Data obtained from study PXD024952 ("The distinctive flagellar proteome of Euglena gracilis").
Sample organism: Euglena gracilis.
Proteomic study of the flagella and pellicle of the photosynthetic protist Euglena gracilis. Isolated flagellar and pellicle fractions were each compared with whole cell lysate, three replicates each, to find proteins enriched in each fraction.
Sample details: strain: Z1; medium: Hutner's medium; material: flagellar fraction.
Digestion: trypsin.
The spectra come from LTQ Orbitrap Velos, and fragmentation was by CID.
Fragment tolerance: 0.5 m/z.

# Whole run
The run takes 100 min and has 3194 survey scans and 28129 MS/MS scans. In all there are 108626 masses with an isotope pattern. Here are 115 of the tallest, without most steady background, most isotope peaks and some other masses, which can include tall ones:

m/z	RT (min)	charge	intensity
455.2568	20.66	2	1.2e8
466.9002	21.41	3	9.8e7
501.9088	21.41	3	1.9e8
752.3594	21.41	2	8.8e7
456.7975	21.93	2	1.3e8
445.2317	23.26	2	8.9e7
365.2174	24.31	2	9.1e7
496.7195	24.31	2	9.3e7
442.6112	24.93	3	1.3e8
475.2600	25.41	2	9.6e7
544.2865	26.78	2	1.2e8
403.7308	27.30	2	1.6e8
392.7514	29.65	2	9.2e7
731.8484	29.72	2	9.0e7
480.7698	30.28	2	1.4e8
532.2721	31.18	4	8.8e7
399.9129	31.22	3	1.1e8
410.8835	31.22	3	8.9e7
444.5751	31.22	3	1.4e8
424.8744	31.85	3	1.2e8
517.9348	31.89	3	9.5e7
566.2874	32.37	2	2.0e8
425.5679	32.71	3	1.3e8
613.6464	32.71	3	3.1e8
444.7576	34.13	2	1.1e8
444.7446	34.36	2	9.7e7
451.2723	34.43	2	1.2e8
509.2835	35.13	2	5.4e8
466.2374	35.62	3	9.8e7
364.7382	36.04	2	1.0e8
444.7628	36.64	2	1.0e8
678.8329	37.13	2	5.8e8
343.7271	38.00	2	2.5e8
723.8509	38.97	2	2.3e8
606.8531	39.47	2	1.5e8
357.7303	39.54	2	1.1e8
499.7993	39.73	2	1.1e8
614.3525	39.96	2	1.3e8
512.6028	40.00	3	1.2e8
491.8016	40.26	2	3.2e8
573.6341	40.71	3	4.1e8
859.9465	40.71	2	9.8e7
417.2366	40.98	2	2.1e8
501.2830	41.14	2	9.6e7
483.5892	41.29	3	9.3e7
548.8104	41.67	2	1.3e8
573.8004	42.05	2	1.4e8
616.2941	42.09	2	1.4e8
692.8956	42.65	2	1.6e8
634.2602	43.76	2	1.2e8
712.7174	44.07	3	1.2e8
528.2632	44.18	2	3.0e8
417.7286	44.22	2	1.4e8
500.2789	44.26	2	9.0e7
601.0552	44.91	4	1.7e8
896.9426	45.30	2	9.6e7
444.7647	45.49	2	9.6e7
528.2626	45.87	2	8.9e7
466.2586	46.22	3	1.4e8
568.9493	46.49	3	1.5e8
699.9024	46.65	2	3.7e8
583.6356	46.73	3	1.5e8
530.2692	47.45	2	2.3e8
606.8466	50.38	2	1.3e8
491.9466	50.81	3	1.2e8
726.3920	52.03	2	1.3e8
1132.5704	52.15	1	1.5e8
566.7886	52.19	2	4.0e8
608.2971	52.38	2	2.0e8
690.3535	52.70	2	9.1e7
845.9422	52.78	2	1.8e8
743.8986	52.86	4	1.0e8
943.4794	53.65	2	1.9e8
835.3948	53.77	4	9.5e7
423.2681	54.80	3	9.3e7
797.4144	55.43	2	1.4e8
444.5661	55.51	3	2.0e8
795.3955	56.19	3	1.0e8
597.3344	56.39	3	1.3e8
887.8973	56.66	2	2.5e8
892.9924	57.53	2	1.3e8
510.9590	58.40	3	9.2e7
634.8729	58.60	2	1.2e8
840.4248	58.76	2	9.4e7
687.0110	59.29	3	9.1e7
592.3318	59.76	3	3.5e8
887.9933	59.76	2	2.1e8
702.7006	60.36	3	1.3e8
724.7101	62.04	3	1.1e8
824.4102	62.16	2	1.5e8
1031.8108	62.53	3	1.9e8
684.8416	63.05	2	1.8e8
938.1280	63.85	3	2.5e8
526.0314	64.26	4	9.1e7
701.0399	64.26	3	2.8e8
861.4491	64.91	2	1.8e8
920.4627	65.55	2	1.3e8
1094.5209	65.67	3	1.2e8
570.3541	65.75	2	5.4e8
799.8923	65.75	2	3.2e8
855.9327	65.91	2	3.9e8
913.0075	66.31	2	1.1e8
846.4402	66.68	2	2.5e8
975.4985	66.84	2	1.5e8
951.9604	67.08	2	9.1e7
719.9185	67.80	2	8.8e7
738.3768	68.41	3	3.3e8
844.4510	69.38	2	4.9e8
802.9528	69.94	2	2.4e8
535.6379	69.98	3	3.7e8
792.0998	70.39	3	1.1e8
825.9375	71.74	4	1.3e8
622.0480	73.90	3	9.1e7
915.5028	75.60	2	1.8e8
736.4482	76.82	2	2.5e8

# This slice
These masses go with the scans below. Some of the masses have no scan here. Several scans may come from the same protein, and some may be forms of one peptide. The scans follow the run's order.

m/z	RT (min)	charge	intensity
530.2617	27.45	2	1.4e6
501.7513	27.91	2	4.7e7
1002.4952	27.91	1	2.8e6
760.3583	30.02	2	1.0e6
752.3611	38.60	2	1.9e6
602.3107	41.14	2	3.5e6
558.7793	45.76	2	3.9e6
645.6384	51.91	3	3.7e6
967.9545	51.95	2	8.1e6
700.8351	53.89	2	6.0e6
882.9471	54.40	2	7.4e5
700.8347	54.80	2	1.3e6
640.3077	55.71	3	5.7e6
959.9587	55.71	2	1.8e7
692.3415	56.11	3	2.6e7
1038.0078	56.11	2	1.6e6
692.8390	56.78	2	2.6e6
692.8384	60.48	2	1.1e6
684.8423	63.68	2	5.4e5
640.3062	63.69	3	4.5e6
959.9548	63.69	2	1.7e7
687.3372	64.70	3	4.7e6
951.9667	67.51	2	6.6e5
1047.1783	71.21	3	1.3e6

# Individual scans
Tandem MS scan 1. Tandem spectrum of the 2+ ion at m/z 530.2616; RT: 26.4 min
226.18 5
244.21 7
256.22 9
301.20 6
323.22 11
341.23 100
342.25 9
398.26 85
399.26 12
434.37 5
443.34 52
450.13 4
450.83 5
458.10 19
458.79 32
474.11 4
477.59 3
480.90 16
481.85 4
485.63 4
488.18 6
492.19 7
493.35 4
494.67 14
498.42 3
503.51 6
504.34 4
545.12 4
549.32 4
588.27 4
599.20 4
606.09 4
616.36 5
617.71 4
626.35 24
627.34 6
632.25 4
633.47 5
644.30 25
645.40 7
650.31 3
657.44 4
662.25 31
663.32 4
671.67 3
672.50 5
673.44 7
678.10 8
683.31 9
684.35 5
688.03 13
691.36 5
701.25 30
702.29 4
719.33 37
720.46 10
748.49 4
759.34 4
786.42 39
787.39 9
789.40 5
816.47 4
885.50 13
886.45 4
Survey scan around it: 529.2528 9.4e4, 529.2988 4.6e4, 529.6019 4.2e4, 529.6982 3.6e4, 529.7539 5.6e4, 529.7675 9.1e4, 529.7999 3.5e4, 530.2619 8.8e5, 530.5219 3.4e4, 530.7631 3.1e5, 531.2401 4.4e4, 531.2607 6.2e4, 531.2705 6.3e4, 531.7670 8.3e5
Explained peaks: 244.21 y2 +PK, 341.23 y3 +P, 626.35 y5 +D[+57.0215]I, 786.42 y6 +C[+57.0215], 885.50 y7 +V, 443.34 y7^2, 719.33 b6, 816.47 b7 +P, 226.18 y2-H2O, 323.22 y3-H2O, 256.22 b3-H2O, 588.27 b5-H2O, 701.25 b6-H2O, 691.36 a6, 627.34 y5 13C, 702.29 b6-H2O 13C, 720.46 b6 13C, 787.39 y6 13C, 886.45 y7 13C
Call: SSVC[+57.0215]D[+57.0215]IPPK, probability 75%

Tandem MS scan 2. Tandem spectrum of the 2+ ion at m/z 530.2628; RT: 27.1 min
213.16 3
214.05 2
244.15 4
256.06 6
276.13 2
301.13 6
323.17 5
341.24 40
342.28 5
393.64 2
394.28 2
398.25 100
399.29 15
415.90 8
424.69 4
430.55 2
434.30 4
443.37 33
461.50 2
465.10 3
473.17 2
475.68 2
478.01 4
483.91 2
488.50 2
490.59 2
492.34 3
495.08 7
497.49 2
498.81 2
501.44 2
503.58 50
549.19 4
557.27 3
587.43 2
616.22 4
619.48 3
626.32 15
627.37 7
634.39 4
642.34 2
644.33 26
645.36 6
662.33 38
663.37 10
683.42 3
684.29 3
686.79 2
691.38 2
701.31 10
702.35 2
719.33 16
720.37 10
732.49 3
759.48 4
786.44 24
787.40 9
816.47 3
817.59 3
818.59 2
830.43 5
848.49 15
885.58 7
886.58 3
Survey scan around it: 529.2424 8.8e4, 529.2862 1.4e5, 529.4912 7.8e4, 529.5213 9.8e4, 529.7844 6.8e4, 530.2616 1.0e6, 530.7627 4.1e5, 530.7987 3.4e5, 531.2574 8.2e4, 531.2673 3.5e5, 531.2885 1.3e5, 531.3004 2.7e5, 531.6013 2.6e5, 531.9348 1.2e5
Explained peaks: 244.15 y2 +PK, 341.24 y3 +P, 626.32 y5 +D[+57.0215]I, 786.44 y6 +C[+57.0215], 443.37 y7^2 +V, 719.33 b6, 816.47 b7 +P, 256.06 b3-H2O, 701.31 b6-H2O, 627.37 y5 13C, 702.35 b6-H2O 13C, 787.40 y6 13C
Call: SSVC[+57.0215]D[+57.0215]IPPK, probability 70%

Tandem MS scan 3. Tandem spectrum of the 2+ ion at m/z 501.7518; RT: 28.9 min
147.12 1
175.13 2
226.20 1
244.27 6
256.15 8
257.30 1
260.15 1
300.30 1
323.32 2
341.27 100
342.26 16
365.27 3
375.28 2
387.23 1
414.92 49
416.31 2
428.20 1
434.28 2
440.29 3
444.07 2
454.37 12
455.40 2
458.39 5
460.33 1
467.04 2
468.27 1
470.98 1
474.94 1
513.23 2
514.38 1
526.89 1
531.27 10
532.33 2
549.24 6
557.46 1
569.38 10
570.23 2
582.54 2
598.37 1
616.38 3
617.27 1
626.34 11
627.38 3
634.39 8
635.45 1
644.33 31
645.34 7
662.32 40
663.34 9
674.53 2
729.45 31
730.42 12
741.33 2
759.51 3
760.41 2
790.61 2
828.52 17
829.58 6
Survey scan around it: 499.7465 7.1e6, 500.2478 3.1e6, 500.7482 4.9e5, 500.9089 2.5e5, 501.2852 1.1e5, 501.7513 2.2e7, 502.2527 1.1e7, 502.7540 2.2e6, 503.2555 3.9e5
Explained peaks: 244.27 y2 +PK, 341.27 y3 +P, 454.37 y4 +I, 569.38 y5 +D, 729.45 y6 +C[+57.0215], 365.27 y6^2, 828.52 y7 +V, 414.92 y7^2, 458.39 y8^2 +S, 175.13 b2 +SS, 549.24 b5 +VC[+57.0215]D, 662.32 b6 +I, 759.51 b7 +P, 323.32 y3-H2O, 256.15 b3-H2O, 531.27 b5-H2O, 644.33 b6-H2O, 634.39 a6, 455.40 y4 13C, 532.33 b5-H2O 13C, 570.23 y5 13C, 663.34 b6 13C, 730.42 y6 13C, 760.41 b7 13C, 829.58 y7 13C
Call: SSVC[+57.0215]DIPPK, probability 99%

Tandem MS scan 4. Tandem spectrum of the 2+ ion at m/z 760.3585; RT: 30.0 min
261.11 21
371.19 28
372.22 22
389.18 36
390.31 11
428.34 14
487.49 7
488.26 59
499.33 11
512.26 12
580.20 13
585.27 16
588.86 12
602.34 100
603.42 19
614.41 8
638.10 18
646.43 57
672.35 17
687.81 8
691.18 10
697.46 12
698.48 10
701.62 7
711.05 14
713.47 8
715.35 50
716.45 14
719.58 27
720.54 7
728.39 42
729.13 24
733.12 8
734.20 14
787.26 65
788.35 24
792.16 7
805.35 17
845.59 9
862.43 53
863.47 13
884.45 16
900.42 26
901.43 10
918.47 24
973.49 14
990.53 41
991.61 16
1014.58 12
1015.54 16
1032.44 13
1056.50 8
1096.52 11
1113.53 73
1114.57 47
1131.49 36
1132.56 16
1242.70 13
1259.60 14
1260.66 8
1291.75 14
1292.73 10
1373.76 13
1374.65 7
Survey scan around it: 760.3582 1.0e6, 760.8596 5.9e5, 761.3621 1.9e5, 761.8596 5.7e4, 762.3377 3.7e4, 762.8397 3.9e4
Explained peaks: 261.11 y2 +NK, 389.18 y3 +Q, 488.26 y4 +V, 602.34 y5 +N, 715.35 y6 +L, 862.43 y7 +M[+15.9949], 990.53 y8 +Q, 588.86 y9^2 +E[+57.0215], 646.43 y10^2 +D, 805.35 b6, 918.47 b7 +L, 1032.44 b8 +N, 1131.49 b9 +V, 1259.60 b10 +Q, 371.19 y3-H2O, 585.27 y5-NH3, 973.49 y8-NH3, 512.26 b4-H2O, 787.26 b6-H2O, 900.42 b7-H2O, 1113.53 b9-H2O, 390.31 y3 13C, 603.42 y5 13C, 716.45 y6 13C, 788.35 b6-H2O 13C, 863.47 y7 13C, 901.43 b7-H2O 13C, 991.61 y8 13C, 1114.57 b9-H2O 13C, 1132.56 b9 13C, 1260.66 b10 13C
Call: EVDE[+57.0215]QM[+15.9949]LNVQNK, probability 45%; EVD[+57.0215]EQM[+15.9949]LNVQNK, probability 30%
Localization is not certain.

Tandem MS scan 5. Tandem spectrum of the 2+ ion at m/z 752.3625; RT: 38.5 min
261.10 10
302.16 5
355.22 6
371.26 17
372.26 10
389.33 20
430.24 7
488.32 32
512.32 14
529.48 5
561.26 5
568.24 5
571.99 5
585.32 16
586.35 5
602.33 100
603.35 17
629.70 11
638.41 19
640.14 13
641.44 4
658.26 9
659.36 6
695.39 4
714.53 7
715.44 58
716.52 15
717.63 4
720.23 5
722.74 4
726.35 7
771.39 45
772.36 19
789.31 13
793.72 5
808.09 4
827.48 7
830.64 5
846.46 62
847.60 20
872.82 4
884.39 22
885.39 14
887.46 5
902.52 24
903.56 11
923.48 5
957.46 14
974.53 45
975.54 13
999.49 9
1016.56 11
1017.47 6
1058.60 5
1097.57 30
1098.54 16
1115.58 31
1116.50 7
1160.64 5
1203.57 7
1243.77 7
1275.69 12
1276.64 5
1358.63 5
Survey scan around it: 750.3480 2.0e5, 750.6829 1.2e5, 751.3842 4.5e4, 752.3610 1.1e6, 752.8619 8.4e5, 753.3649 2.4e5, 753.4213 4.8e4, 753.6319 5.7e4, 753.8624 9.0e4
Explained peaks: 261.10 y2 +NK, 389.33 y3 +Q, 488.32 y4 +V, 602.33 y5 +N, 715.44 y6 +L, 846.46 y7 +M, 974.53 y8 +Q, 1160.64 y9 +E[+57.0215], 1275.69 y10 +D, 638.41 y10^2, 658.26 b5, 789.31 b6 +M, 902.52 b7 +L, 1016.56 b8 +N, 1115.58 b9 +V, 371.26 y3-H2O, 585.32 y5-NH3, 957.46 y8-NH3, 512.32 b4-H2O, 640.14 b5-H2O, 771.39 b6-H2O, 884.39 b7-H2O, 999.49 b8-NH3, 1097.57 b9-H2O, 586.35 y5-NH3 13C, 603.35 y5 13C, 716.52 y6 13C, 847.60 y7 13C, 903.56 b7 13C, 975.54 y8 13C, 1017.47 b8 13C, 1116.50 b9 13C, 1276.64 y10 13C
Call: EVDE[+57.0215]QMLNVQNK, probability 55%; EVD[+57.0215]EQMLNVQNK, probability 20%
Localization is not certain.

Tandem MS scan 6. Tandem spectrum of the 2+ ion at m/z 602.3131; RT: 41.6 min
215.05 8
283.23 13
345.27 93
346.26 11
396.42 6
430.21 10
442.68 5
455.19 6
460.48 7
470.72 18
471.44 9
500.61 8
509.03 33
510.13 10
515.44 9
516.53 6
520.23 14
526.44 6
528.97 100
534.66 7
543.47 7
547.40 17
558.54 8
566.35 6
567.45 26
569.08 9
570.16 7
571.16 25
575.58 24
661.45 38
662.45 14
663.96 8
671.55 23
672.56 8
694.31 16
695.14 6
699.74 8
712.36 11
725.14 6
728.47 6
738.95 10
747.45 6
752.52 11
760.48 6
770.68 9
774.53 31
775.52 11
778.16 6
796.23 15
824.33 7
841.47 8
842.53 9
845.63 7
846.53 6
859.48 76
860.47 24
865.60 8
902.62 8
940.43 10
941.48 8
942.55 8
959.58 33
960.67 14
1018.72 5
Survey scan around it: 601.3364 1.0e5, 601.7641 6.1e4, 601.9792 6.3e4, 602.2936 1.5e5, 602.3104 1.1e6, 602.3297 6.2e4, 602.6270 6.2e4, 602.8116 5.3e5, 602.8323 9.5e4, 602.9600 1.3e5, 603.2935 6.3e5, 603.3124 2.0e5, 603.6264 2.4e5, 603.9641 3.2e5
Explained peaks: none made
Call: unknown

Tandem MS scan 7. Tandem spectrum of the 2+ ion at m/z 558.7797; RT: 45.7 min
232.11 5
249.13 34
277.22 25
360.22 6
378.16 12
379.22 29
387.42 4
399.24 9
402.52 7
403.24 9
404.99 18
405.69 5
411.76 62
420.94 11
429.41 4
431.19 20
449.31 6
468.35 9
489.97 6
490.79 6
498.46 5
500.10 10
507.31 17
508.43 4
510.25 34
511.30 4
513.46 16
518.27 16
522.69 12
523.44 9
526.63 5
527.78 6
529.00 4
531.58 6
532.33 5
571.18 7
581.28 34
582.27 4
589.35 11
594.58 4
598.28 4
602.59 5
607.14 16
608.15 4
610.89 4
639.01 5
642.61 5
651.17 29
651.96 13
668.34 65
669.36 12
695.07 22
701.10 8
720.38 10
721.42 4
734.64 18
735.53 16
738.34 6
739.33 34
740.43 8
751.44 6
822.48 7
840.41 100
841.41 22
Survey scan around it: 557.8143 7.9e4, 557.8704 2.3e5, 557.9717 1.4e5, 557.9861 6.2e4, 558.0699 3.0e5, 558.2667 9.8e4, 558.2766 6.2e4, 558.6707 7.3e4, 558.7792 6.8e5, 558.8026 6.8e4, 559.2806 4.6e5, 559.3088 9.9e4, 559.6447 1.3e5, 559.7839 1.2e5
Explained peaks: none made
Call: no reliable match

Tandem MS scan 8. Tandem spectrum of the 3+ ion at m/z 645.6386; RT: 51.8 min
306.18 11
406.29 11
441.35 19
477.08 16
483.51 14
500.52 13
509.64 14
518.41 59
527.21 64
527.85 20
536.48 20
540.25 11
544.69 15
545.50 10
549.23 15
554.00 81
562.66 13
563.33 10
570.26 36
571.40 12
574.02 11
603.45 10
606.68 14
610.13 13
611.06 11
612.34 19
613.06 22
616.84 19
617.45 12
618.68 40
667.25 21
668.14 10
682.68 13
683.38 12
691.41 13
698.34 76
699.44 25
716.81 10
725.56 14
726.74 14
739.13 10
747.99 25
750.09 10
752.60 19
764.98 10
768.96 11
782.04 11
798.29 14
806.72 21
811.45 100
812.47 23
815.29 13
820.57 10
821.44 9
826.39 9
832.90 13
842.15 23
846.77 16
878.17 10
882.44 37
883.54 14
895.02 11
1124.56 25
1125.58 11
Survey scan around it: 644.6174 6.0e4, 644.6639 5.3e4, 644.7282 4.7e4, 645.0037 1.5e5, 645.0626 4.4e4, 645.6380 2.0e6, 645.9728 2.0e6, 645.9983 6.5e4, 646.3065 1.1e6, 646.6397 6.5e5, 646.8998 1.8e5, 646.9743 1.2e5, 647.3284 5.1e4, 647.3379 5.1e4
Explained peaks: 441.35 y3 +M[+15.9949]FK, 570.26 y4 +E, 698.34 y5 +Q, 811.45 y6 +I, 882.44 y7 +A, 549.23 y9^2 +NT, 691.41 y12^2 +IGN, 764.98 y13^2 +F, 306.18 b3 +M[+15.9949]SA, 667.25 b6 +TFI, 527.21 b10^2, 1124.56 b11 +A, 683.38 b13^2 +IQ, 747.99 b14^2 +E, 518.41 b10-H2O^2, 554.00 b11-H2O^2, 571.40 y4 13C, 668.14 b6 13C, 699.44 y5 13C, 812.47 y6 13C, 883.54 y7 13C, 1125.58 b11 13C
Call: M[+15.9949]SATFIGNNTAIQEM[+15.9949]FK, probability 99%

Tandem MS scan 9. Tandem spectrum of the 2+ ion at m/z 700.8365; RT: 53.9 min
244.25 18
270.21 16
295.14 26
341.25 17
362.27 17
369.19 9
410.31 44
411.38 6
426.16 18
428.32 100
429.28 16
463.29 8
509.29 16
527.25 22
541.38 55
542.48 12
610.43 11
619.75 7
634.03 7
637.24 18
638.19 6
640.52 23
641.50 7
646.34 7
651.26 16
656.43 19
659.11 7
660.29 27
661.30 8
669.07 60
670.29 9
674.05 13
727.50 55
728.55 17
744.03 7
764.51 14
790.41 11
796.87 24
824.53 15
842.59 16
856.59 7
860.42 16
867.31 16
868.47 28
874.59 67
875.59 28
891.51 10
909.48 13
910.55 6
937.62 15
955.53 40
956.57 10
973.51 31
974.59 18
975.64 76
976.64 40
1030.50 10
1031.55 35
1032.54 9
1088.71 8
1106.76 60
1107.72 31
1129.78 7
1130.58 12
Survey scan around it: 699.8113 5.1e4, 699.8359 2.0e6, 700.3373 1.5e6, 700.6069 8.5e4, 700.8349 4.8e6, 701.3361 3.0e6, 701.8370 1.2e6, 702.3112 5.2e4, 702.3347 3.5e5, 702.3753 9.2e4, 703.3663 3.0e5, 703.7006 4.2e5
Explained peaks: 244.25 y2 +PK, 428.32 y4 +PS, 541.38 y5 +I, 640.52 y6 +V, 727.50 y7 +S, 874.59 y8 +F, 975.64 y9 +T, 1106.76 y10 +M, 295.14 b2 +M[+15.9949]M[+15.9949], 426.16 b3 +M, 527.25 b4 +T, 860.42 b7 +FSV, 973.51 b8 +I, 410.31 y4-H2O, 856.59 y8-H2O, 1088.71 y10-H2O, 509.29 b4-H2O, 955.53 b8-H2O, 646.34 a5, 429.28 y4 13C, 542.48 y5 13C, 641.50 y6 13C, 728.55 y7 13C, 875.59 y8 13C, 956.57 b8-H2O 13C, 974.59 b8 13C, 976.64 y9 13C, 1107.72 y10 13C
Call: M[+15.9949]M[+15.9949]MTFSVIPSPK, probability 98%

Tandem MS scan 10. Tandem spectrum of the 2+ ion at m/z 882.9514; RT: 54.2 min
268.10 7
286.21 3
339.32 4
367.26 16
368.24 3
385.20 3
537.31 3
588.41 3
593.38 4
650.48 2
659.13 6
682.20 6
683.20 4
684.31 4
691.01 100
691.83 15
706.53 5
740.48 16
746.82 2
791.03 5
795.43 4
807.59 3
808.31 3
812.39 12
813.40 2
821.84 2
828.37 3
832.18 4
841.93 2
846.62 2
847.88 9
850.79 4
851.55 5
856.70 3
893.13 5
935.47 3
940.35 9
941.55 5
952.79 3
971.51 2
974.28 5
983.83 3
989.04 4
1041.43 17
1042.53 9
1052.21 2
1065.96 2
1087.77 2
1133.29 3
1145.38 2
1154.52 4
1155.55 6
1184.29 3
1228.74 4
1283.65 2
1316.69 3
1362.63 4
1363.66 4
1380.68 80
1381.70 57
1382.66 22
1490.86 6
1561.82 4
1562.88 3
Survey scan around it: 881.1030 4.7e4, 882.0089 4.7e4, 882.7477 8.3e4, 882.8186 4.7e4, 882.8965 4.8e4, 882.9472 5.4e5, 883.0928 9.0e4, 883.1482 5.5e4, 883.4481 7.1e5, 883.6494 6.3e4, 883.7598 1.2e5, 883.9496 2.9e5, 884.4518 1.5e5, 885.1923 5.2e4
Explained peaks: none made
Call: no confident match

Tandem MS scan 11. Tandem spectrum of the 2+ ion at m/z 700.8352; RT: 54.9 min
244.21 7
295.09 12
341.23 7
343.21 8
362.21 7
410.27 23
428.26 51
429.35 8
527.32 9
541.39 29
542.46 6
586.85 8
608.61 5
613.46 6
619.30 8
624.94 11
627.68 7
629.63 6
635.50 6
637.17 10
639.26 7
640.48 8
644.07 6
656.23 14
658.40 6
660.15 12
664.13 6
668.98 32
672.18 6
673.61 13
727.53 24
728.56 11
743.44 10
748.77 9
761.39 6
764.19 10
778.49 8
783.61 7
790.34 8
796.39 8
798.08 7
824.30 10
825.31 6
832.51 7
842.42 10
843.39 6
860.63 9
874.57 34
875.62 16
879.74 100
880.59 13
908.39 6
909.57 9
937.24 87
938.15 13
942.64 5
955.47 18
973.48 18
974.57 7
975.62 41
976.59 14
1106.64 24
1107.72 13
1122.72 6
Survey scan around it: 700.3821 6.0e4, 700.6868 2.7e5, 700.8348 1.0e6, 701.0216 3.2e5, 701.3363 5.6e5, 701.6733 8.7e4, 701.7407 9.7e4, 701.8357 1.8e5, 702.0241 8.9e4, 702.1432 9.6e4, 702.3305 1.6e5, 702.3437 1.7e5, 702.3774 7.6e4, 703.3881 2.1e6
The same precursor as scan 9. The peaks in common include that scan's y2, y4, y5, y6, y7, y8, y9 and y10.
Explained peaks: 244.21 y2 +PK, 428.26 y4 +PS, 541.39 y5 +I, 640.48 y6 +V, 727.53 y7 +S, 874.57 y8 +F, 975.62 y9 +T, 1106.64 y10 +M, 295.09 b2 +M[+15.9949]M[+15.9949], 527.32 b4 +MT, 761.39 b6 +FS, 973.48 b8 +VI, 410.27 y4-H2O, 656.23 b5-H2O, 842.42 b7-H2O, 955.47 b8-H2O, 429.35 y4 13C, 542.46 y5 13C, 728.56 y7 13C, 875.62 y8 13C, 974.57 b8 13C, 976.59 y9 13C, 1107.72 y10 13C
Call: M[+15.9949]M[+15.9949]MTFSVIPSPK, probability 85%; MM[+15.9949]M[+15.9949]TFSVIPSPK, probability 10%
Localization is not certain.

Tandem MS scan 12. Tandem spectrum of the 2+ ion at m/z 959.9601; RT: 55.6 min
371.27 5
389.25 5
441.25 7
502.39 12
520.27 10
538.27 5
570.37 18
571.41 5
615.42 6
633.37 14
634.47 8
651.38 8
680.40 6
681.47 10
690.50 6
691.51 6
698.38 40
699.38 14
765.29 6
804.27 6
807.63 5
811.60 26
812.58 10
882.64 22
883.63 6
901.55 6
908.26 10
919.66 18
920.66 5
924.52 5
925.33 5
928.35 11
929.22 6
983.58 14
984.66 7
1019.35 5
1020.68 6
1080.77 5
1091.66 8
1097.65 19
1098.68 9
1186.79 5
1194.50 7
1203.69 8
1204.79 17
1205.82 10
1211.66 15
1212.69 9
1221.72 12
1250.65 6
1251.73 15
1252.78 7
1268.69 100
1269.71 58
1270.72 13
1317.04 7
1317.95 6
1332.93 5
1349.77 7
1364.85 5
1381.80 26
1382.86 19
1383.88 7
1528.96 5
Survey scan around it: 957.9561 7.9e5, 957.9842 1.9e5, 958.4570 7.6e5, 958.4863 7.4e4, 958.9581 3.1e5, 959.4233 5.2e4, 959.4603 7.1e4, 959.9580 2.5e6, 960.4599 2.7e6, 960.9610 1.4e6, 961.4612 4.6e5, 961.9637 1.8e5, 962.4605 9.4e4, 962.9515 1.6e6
Relative to scan 8, this peptide measures about 15.99 Da lighter. Shared peaks include that scan's y3, y4, y5, y6 and y7. Moved by the same mass: scan 8's b6 to 651.38.
Explained peaks: 441.25 y3 +M[+15.9949]FK, 570.37 y4 +E, 698.38 y5 +Q, 811.60 y6 +I, 882.64 y7 +A, 983.58 y8 +T, 1097.65 y9 +N, 1211.66 y10 +N, 1268.69 y11 +G, 1381.80 y12 +I, 1528.96 y13 +F, 538.27 b5, 651.38 b6 +I, 1221.72 b12, 1349.77 b13 +Q, 681.47 y5-NH3, 1250.65 y11-H2O, 1251.73 y11-NH3, 1364.85 y12-NH3, 520.27 b5-H2O, 633.37 b6-H2O, 690.50 b7-H2O, 1020.68 b10-NH3, 1091.66 b11-NH3, 1203.69 b12-H2O, 571.41 y4 13C, 699.38 y5 13C, 812.58 y6 13C, 883.63 y7 13C, 984.66 y8 13C, 1098.68 y9 13C, 1212.69 y10 13C, 1252.78 y11-NH3 13C, 1269.71 y11 13C, 1382.86 y12 13C
Call: MSATFIGNNTAIQEM[+15.9949]FK, probability 99%

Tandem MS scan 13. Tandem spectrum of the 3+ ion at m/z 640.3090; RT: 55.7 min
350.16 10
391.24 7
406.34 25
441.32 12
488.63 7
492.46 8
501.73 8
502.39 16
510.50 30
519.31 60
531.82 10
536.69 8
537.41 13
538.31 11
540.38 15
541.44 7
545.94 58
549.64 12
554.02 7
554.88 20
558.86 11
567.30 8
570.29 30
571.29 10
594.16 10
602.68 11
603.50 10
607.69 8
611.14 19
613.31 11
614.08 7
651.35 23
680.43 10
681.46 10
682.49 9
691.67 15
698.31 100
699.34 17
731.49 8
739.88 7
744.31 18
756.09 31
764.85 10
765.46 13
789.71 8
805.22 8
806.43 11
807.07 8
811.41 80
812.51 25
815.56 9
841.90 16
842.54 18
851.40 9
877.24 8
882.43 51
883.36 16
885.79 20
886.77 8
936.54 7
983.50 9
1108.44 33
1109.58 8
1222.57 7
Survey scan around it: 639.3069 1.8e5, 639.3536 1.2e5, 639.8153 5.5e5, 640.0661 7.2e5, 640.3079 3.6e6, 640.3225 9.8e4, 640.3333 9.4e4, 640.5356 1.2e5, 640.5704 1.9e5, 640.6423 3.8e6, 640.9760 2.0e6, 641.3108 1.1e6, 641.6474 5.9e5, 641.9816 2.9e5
The same neutral mass as scan 12, at another charge and at about the same time. Recurring here: scan 12's b6, y3, y4, y5, y6, y7 and y8.
Explained peaks: 441.32 y3 +M[+15.9949]FK, 570.29 y4 +E, 698.31 y5 +Q, 811.41 y6 +I, 406.34 y6^2, 882.43 y7 +A, 983.50 y8 +T, 492.46 y8^2, 691.67 y12^2, 764.85 y13^2 +F, 815.56 y14^2 +T, 851.40 y15^2 +A, 391.24 b4, 651.35 b6 +FI, 936.54 b9 +GNN, 519.31 b10^2 +T, 1108.44 b11 +A, 554.88 b11^2, 739.88 b14^2 +IQE, 540.38 y9-H2O^2, 756.09 y13-H2O^2, 806.43 y14-H2O^2, 545.94 b11-H2O^2, 571.29 y4 13C, 699.34 y5 13C, 812.51 y6 13C, 883.36 y7 13C, 1109.58 b11 13C
Call: MSATFIGNNTAIQEM[+15.9949]FK, probability 99%

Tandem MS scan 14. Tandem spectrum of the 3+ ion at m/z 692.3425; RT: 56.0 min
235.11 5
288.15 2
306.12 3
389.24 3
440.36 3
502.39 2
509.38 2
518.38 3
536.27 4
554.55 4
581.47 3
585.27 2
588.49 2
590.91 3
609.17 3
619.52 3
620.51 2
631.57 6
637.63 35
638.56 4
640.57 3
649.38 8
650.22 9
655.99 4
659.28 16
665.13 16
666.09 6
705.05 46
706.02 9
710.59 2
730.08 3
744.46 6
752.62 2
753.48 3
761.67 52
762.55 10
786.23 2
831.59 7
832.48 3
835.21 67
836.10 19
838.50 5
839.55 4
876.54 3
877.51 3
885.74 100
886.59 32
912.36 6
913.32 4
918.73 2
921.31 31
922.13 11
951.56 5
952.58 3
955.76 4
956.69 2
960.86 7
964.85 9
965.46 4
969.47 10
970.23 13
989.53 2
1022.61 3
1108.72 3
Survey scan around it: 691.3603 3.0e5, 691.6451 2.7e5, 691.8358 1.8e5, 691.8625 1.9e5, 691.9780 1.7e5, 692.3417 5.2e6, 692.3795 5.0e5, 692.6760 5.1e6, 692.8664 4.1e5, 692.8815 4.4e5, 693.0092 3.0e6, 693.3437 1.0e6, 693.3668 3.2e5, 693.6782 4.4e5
Against scan 8, the neutral mass is about 140.11 Da heavier. Shared peaks include that scan's b3. Shifted by that mass, divided by the ion's charge: that scan's y3 to 581.47 (y4 here), y6 to 951.56 (y7 here), y7 to 1022.61 (y8 here), y12^2 to 761.67 (y13^2 here), y13^2 to 835.21 (y14^2 here).
Explained peaks: 581.47 y4, 951.56 y7 +IQE, 1022.61 y8 +A, 705.05 y12^2, 761.67 y13^2 +I, 835.21 y14^2 +F, 885.74 y15^2 +T, 921.31 y16^2 +A, 964.85 y17^2 +S, 235.11 b2 +M[+15.9949]S, 306.12 b3 +A, 288.15 b3-H2O, 389.24 b4-H2O, 536.27 b5-H2O, 649.38 b6-H2O
Call: M[+15.9949]SATFIGNNTAIQEMFKR, probability 99%

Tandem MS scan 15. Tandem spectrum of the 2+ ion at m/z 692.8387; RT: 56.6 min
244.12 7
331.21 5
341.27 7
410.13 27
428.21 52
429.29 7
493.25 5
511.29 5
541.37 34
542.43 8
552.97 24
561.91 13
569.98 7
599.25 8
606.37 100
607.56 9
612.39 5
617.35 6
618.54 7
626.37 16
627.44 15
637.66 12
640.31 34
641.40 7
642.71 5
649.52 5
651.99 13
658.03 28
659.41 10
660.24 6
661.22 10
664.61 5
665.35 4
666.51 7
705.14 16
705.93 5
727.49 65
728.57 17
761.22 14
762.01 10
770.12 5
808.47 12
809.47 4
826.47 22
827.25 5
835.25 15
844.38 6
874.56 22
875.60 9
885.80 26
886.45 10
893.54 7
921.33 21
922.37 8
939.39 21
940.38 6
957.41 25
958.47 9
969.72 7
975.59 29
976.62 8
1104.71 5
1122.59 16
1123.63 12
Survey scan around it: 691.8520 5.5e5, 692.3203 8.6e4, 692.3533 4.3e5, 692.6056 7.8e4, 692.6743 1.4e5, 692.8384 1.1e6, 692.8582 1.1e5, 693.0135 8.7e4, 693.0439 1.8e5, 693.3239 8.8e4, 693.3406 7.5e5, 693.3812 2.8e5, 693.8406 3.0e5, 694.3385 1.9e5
Relative to scan 11, the neutral mass is about 15.99 Da lighter. Shared peaks include scan 11's y2, y4, y5, y6, y7, y8 and y9. Moved by the same mass: scan 11's b4 to 511.29, b8 to 957.41.
Explained peaks: 244.12 y2 +PK, 331.21 y3 +S, 428.21 y4 +P, 541.37 y5 +I, 640.31 y6 +V, 727.49 y7 +S, 874.56 y8 +F, 975.59 y9 +T, 1122.59 y10 +M[+15.9949], 561.91 y10^2, 410.13 b3 +MMM[+15.9949], 511.29 b4 +T, 844.38 b7 +FSV, 957.41 b8 +I, 1104.71 y10-H2O, 552.97 y10-H2O^2, 493.25 b4-H2O, 939.39 b8-H2O, 429.29 y4 13C, 542.43 y5 13C, 641.40 y6 13C, 728.57 y7 13C, 875.60 y8 13C, 940.38 b8-H2O 13C, 958.47 b8 13C, 976.62 y9 13C, 1123.63 y10 13C
Call: MMM[+15.9949]TFSVIPSPK, probability 99%

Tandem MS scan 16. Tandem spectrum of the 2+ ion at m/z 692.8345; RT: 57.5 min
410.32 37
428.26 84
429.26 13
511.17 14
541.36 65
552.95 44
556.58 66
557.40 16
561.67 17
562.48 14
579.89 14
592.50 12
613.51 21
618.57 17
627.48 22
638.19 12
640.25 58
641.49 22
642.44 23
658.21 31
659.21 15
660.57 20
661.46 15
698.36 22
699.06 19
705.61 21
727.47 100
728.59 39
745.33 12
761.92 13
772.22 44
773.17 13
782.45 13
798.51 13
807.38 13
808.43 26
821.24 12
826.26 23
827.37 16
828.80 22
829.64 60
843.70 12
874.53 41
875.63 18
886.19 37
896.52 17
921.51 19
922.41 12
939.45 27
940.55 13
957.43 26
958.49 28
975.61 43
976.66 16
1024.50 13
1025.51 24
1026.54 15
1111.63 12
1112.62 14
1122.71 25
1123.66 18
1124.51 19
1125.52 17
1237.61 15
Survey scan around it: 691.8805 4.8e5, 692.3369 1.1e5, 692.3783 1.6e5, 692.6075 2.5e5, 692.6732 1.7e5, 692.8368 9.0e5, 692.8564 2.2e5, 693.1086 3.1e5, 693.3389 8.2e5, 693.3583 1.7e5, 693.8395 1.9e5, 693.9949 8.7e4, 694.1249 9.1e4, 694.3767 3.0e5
Same precursor as scan 15. Shared peaks include that scan's b4, b8, y4, y5, y7, y8, y9 and y10.
Explained peaks: 428.26 y4, 541.36 y5 +I, 727.47 y7 +SV, 874.53 y8 +F, 975.61 y9 +T, 1122.71 y10 +M[+15.9949], 627.48 y11^2 +M, 511.17 b4, 658.21 b5 +F, 745.33 b6 +S, 957.43 b8 +VI, 826.26 b7-H2O, 939.45 b8-H2O, 410.32 b3 or y4-H2O, 640.25 b5-H2O or y6, 429.26 y4 13C, 659.21 b5 13C, 728.59 y7 13C, 875.63 y8 13C, 940.55 b8-H2O 13C, 976.66 y9 13C, 1123.66 y10 13C
Call: MMM[+15.9949]TFSVIPSPK, probability 85%

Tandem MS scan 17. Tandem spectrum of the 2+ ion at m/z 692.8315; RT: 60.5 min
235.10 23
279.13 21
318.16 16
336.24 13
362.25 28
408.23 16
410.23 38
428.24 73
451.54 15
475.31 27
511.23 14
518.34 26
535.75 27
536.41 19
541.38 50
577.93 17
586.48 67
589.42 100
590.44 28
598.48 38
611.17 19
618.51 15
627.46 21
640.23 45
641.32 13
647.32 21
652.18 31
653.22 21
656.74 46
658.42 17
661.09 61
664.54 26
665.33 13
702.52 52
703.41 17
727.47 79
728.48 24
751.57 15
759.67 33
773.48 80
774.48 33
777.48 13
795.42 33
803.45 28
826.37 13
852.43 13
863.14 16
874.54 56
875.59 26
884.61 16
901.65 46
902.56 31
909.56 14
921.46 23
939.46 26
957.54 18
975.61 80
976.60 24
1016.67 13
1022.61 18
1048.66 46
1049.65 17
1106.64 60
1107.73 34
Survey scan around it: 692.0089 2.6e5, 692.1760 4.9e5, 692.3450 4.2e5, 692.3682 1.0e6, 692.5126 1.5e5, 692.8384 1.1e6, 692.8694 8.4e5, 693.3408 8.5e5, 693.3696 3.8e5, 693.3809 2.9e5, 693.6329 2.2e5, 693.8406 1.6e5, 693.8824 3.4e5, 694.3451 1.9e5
Explained peaks: 428.24 y4, 541.38 y5 +I, 727.47 y7 +SV, 874.54 y8 +F, 975.61 y9 +T, 1106.64 y10 +M, 279.13 b2 +M[+15.9949]M, 410.23 b3 +M, 511.23 b4 +T, 658.42 b5 +F, 640.23 b5-H2O, 826.37 b7-H2O, 939.46 b8-H2O, 957.54 b8 or y9-H2O, 641.32 b5-H2O 13C, 728.48 y7 13C, 875.59 y8 13C, 976.60 y9 13C, 1107.73 y10 13C
Call: M[+15.9949]MMTFSVIPSPK, probability 45%; MM[+15.9949]MTFSVIPSPK, probability 40%
Localization is not certain.

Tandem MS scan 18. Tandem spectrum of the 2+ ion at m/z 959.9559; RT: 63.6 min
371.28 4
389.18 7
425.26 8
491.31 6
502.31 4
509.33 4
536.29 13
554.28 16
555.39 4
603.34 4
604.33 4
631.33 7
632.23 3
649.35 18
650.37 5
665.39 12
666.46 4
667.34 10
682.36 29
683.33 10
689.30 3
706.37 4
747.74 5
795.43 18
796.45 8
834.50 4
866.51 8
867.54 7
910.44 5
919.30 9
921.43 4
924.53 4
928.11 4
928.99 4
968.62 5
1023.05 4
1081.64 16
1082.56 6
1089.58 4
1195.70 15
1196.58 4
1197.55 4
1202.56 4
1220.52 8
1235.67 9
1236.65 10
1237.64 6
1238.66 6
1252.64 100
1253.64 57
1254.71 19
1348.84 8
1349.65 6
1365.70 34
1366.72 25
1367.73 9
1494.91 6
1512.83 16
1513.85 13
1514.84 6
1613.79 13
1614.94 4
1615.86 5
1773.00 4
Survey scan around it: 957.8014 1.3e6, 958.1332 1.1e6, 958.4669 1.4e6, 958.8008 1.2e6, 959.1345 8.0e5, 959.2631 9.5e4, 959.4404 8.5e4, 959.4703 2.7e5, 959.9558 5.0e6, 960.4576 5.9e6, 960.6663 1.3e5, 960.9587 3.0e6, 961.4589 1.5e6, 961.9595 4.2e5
Against scan 8, this peptide measures about 16.00 Da lighter. The peaks in common include scan 8's b6. Shifted by that mass: that scan's y3 to 425.26, y5 to 682.36, y6 to 795.43, y7 to 866.51.
Explained peaks: 425.26 y3 +MFK, 682.36 y5 +QE, 795.43 y6 +I, 866.51 y7 +A, 1081.64 y9 +NT, 1195.70 y10 +N, 1252.64 y11 +G, 1365.70 y12 +I, 1512.83 y13 +F, 1613.79 y14 +T, 667.34 b6, 1237.64 b12, 665.39 y5-NH3, 1235.67 y11-NH3, 389.18 b4-H2O, 649.35 b6-H2O, 706.37 b7-H2O, 1220.52 b12-NH3, 924.53 a9, 536.29 b5-H2O or y4-H2O, 554.28 b5 or y4, 666.46 y5-NH3 13C, 683.33 y5 13C, 796.45 y6 13C, 1082.56 y9 13C, 1196.58 y10 13C, 1238.66 b12 13C, 1253.64 y11 13C, 1366.72 y12 13C, 1513.85 y13 13C, 1614.94 y14 13C
Call: M[+15.9949]SATFIGNNTAIQEMFK, probability 99%

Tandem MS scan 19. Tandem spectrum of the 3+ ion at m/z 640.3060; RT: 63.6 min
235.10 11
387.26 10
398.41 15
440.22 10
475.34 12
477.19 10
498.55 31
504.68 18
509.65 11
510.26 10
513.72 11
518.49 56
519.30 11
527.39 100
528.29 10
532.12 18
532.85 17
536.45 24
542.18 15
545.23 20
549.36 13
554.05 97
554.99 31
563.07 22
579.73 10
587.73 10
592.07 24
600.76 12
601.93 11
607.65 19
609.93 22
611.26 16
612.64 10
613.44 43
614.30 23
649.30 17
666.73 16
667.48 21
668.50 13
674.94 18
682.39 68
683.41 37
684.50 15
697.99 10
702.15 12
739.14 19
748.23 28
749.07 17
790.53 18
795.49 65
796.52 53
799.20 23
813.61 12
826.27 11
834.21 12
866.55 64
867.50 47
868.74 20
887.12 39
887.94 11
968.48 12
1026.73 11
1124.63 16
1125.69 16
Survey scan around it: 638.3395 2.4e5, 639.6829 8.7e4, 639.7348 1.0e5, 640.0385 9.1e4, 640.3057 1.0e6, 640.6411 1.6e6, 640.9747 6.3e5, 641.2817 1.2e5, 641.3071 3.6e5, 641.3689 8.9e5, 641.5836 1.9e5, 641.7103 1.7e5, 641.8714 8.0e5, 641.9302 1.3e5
Same neutral mass as scan 18, in a different charge state and at about the same time. Recurring here: that scan's b6, y5, y6 and y7.
Explained peaks: 682.39 y5, 795.49 y6 +I, 398.41 y6^2, 866.55 y7 +A, 235.10 b2 +M[+15.9949]S, 667.48 b6, 527.39 b10^2, 1124.63 b11 +A, 563.07 b11^2, 813.61 b15^2, 649.30 b6-H2O, 518.49 b10-H2O^2, 739.14 b14-H2O^2, 748.23 b14^2 or y13-H2O^2, 683.41 y5 13C
Call: M[+15.9949]SATFIGNNTAIQEMFK, probability 90%

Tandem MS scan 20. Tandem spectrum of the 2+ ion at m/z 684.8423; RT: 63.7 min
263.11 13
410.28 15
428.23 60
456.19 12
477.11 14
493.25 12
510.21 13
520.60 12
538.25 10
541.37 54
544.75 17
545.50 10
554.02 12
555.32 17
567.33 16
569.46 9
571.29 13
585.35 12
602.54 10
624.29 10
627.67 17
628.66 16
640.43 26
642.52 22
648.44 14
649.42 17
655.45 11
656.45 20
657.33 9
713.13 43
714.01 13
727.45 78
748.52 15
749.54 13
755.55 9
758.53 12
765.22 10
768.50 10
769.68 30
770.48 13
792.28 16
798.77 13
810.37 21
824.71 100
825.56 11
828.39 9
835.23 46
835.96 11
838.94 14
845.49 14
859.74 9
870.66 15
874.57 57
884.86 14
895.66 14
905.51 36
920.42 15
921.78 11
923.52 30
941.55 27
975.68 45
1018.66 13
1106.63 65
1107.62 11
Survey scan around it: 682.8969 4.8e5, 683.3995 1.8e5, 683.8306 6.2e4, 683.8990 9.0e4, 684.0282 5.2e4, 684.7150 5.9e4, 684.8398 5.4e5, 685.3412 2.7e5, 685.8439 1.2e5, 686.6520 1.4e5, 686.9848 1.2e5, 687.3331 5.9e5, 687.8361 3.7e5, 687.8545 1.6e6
Relative to scan 16, the neutral mass is about 15.98 Da lighter. Shared peaks include scan 16's y4, y5, y7, y8 and y9. Moved by the same mass: scan 16's b8 to 941.55, y10 to 1106.63.
Explained peaks: 428.23 y4, 541.37 y5 +I, 640.43 y6 +V, 727.45 y7 +S, 874.57 y8 +F, 975.68 y9 +T, 1106.63 y10 +M, 554.02 y10^2, 263.11 b2 +MM, 828.39 b7, 941.55 b8 +I, 410.28 y4-H2O, 477.11 b4-H2O, 624.29 b5-H2O, 810.37 b7-H2O, 923.52 b8-H2O, 1107.62 y10 13C
Call: MMMTFSVIPSPK, probability 99%

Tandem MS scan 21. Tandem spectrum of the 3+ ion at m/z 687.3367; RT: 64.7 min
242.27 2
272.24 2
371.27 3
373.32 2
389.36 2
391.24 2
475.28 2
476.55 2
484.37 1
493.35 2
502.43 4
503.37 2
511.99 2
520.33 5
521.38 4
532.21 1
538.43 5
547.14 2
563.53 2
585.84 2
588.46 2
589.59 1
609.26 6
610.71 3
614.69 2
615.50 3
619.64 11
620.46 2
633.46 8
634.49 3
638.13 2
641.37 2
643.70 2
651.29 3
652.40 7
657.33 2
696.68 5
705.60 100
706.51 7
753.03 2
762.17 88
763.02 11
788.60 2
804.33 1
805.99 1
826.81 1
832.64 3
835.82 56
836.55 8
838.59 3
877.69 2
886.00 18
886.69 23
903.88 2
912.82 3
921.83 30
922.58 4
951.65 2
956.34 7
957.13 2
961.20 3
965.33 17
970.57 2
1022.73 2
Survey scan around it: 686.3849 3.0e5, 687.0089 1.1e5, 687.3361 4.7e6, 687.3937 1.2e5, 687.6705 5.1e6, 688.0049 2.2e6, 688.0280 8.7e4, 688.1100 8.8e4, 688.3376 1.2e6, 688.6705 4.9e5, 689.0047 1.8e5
Against scan 14, this peptide measures about 15.02 Da lighter. Shared peaks include that scan's y7, y15^2 and y17^2.
Explained peaks: 838.59 y6, 951.65 y7 +I, 619.64 y10^2 +N[+0.9840]TA, 705.60 y12^2 +GN, 762.17 y13^2 +I, 835.82 y14^2 +F, 886.00 y15^2 +T, 921.83 y16^2 +A, 965.33 y17^2 +S, 391.24 b4, 538.43 b5 +F, 651.29 b6 +I
Call: MSATFIGNN[+0.9840]TAIQEMFKR, probability 55%; MSATFIGN[+0.9840]NTAIQEMFKR, probability 40%
Localization is not certain.

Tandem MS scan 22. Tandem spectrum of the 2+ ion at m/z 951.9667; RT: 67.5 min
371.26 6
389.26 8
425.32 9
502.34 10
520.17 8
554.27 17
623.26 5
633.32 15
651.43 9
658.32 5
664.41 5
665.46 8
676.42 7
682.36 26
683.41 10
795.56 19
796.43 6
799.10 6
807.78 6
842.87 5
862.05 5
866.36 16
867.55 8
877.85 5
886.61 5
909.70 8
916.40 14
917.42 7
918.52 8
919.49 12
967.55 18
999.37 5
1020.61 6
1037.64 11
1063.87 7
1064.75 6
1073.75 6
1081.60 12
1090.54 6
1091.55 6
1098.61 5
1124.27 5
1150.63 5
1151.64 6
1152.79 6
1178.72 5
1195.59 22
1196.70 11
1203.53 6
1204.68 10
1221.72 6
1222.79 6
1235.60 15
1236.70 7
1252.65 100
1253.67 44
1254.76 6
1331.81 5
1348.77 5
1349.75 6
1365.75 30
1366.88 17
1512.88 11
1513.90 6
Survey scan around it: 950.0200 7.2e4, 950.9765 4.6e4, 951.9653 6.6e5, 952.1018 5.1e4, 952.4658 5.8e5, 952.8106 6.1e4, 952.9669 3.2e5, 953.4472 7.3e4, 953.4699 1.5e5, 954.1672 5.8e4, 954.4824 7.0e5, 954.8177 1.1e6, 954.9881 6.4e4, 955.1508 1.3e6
Compared with scan 19, this peptide measures about 15.98 Da lighter. Recurring here: that scan's y5, y6 and y7. Shifted by that mass: scan 19's b6 to 651.43.
Explained peaks: 425.32 y3 +MFK, 554.27 y4 +E, 682.36 y5 +Q, 795.56 y6 +I, 866.36 y7 +A, 967.55 y8 +T, 1081.60 y9 +N, 1195.59 y10 +N, 1252.65 y11 +G, 1365.75 y12 +I, 1512.88 y13 +F, 886.61 y16^2 +SAT, 651.43 b6, 1037.64 b10, 1221.72 b12 +AI, 1349.75 b13 +Q, 664.41 y5-H2O, 1235.60 y11-NH3, 1348.77 y12-NH3, 520.17 b5-H2O, 633.32 b6-H2O, 918.52 b9-H2O, 919.49 b9-NH3, 1020.61 b10-NH3, 1090.54 b11-H2O, 1204.68 b12-NH3, 1331.81 b13-H2O, 796.43 y6 13C, 867.55 y7 13C, 1196.70 y10 13C, 1236.70 y11-NH3 13C, 1253.67 y11 13C, 1366.88 y12 13C, 1513.90 y13 13C
Call: MSATFIGNNTAIQEMFK, probability 99%

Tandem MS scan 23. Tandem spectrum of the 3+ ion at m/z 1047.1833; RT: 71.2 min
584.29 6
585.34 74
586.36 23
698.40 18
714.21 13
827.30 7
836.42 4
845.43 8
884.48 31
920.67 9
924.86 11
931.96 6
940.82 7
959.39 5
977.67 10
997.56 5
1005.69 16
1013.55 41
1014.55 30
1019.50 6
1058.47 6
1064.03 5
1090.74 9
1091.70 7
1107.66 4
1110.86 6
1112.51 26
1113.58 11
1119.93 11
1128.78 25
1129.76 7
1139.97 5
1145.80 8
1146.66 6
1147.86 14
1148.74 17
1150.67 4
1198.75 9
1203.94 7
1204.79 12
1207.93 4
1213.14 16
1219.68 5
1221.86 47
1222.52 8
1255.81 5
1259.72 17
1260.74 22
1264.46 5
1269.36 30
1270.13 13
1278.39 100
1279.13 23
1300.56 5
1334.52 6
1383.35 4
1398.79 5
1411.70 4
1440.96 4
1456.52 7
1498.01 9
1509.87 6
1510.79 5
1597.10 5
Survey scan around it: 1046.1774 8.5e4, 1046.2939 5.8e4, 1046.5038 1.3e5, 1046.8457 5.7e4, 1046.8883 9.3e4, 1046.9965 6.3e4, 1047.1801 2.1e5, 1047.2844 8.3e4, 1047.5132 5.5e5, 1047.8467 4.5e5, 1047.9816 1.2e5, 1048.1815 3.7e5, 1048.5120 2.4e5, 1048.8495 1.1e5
Explained peaks: 585.34 y5, 698.40 y6 +I, 884.48 y7 +W, 1013.55 y8 +E, 1112.51 y9 +V, 1259.72 y10 +F, 1509.87 y12 +SY, 920.67 y15^2 +KN[+0.9840]S, 977.67 y16^2 +N, 1147.86 y19^2 +NVQ, 1204.79 y20^2 +L, 1398.79 y23^2 +EQM, 845.43 b7, 959.39 b8 +N, 1058.47 b9 +V, 1300.56 b11 +QN, 940.82 b16^2, 1064.03 b18^2 +FV, 1128.78 b19^2 +E, 1221.86 b20^2 +W, 1278.39 b21^2 +I, 584.29 b5-NH3, 714.21 b6-H2O, 827.30 b7-H2O, 1411.70 b12-NH3, 931.96 b16-H2O^2, 1005.69 b17-H2O^2, 586.36 y5 13C, 1113.58 y9 13C, 1510.79 y12 13C
Call: EVDEQMLNVQNKN[+0.9840]SSYFVEWIPNNIK, probability 75%; EVDEQMLNVQN[+0.9840]KNSSYFVEWIPNNIK, probability 15%
Localization is not certain.

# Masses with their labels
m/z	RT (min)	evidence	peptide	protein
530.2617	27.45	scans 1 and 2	SSVC[+57.0215]D[+57.0215]IPPK (uncertain)	TUBB, if the peptide is right
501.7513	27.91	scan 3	SSVC[+57.0215]DIPPK	TUBB
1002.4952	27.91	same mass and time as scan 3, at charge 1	SSVC[+57.0215]DIPPK	TUBB
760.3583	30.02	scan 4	EVDE[+57.0215]QM[+15.9949]LNVQNK (only a guess)	TUBB, if the peptide is right
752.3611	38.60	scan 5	EVDE[+57.0215]QMLNVQNK (uncertain)	TUBB, if the peptide is right
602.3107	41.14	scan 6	unknown	-
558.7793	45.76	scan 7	unknown	-
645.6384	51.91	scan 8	M[+15.9949]SATFIGNNTAIQEM[+15.9949]FK	TUBB
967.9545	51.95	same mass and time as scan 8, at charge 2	M[+15.9949]SATFIGNNTAIQEM[+15.9949]FK	TUBB
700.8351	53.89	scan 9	M[+15.9949]M[+15.9949]MTFSVIPSPK	TUBB
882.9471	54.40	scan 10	unknown	-
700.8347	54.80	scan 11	M[+15.9949]M[+15.9949]MTFSVIPSPK (site uncertain)	TUBB
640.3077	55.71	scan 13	MSATFIGNNTAIQEM[+15.9949]FK	TUBB
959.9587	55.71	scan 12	MSATFIGNNTAIQEM[+15.9949]FK	TUBB
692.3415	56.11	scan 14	M[+15.9949]SATFIGNNTAIQEMFKR	TUBB
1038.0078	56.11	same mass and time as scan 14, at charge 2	M[+15.9949]SATFIGNNTAIQEMFKR	TUBB
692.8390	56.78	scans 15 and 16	MMM[+15.9949]TFSVIPSPK	TUBB
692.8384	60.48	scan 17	M[+15.9949]MMTFSVIPSPK (site uncertain)	TUBB
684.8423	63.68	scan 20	MMMTFSVIPSPK	TUBB
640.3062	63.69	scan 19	M[+15.9949]SATFIGNNTAIQEMFK	TUBB
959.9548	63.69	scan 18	M[+15.9949]SATFIGNNTAIQEMFK	TUBB
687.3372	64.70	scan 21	MSATFIGNN[+0.9840]TAIQEMFKR (site uncertain)	TUBB
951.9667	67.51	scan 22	MSATFIGNNTAIQEMFK	TUBB
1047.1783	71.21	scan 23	EVDEQMLNVQNKN[+0.9840]SSYFVEWIPNNIK (site uncertain)	TUBB

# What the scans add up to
- Scans 3, 8, 9, 11, 12, 13, 14, 15, 16, 17, 18, 19, 20, 21, 22 and 23: 5 peptides of Tubulin beta chain (TUBB, P12457, Euglena gracilis). These scans cover residues 161-172, 322-356 and 360-377 of its 442 residues. Scans 1, 2, 4 and 5 may belong here too.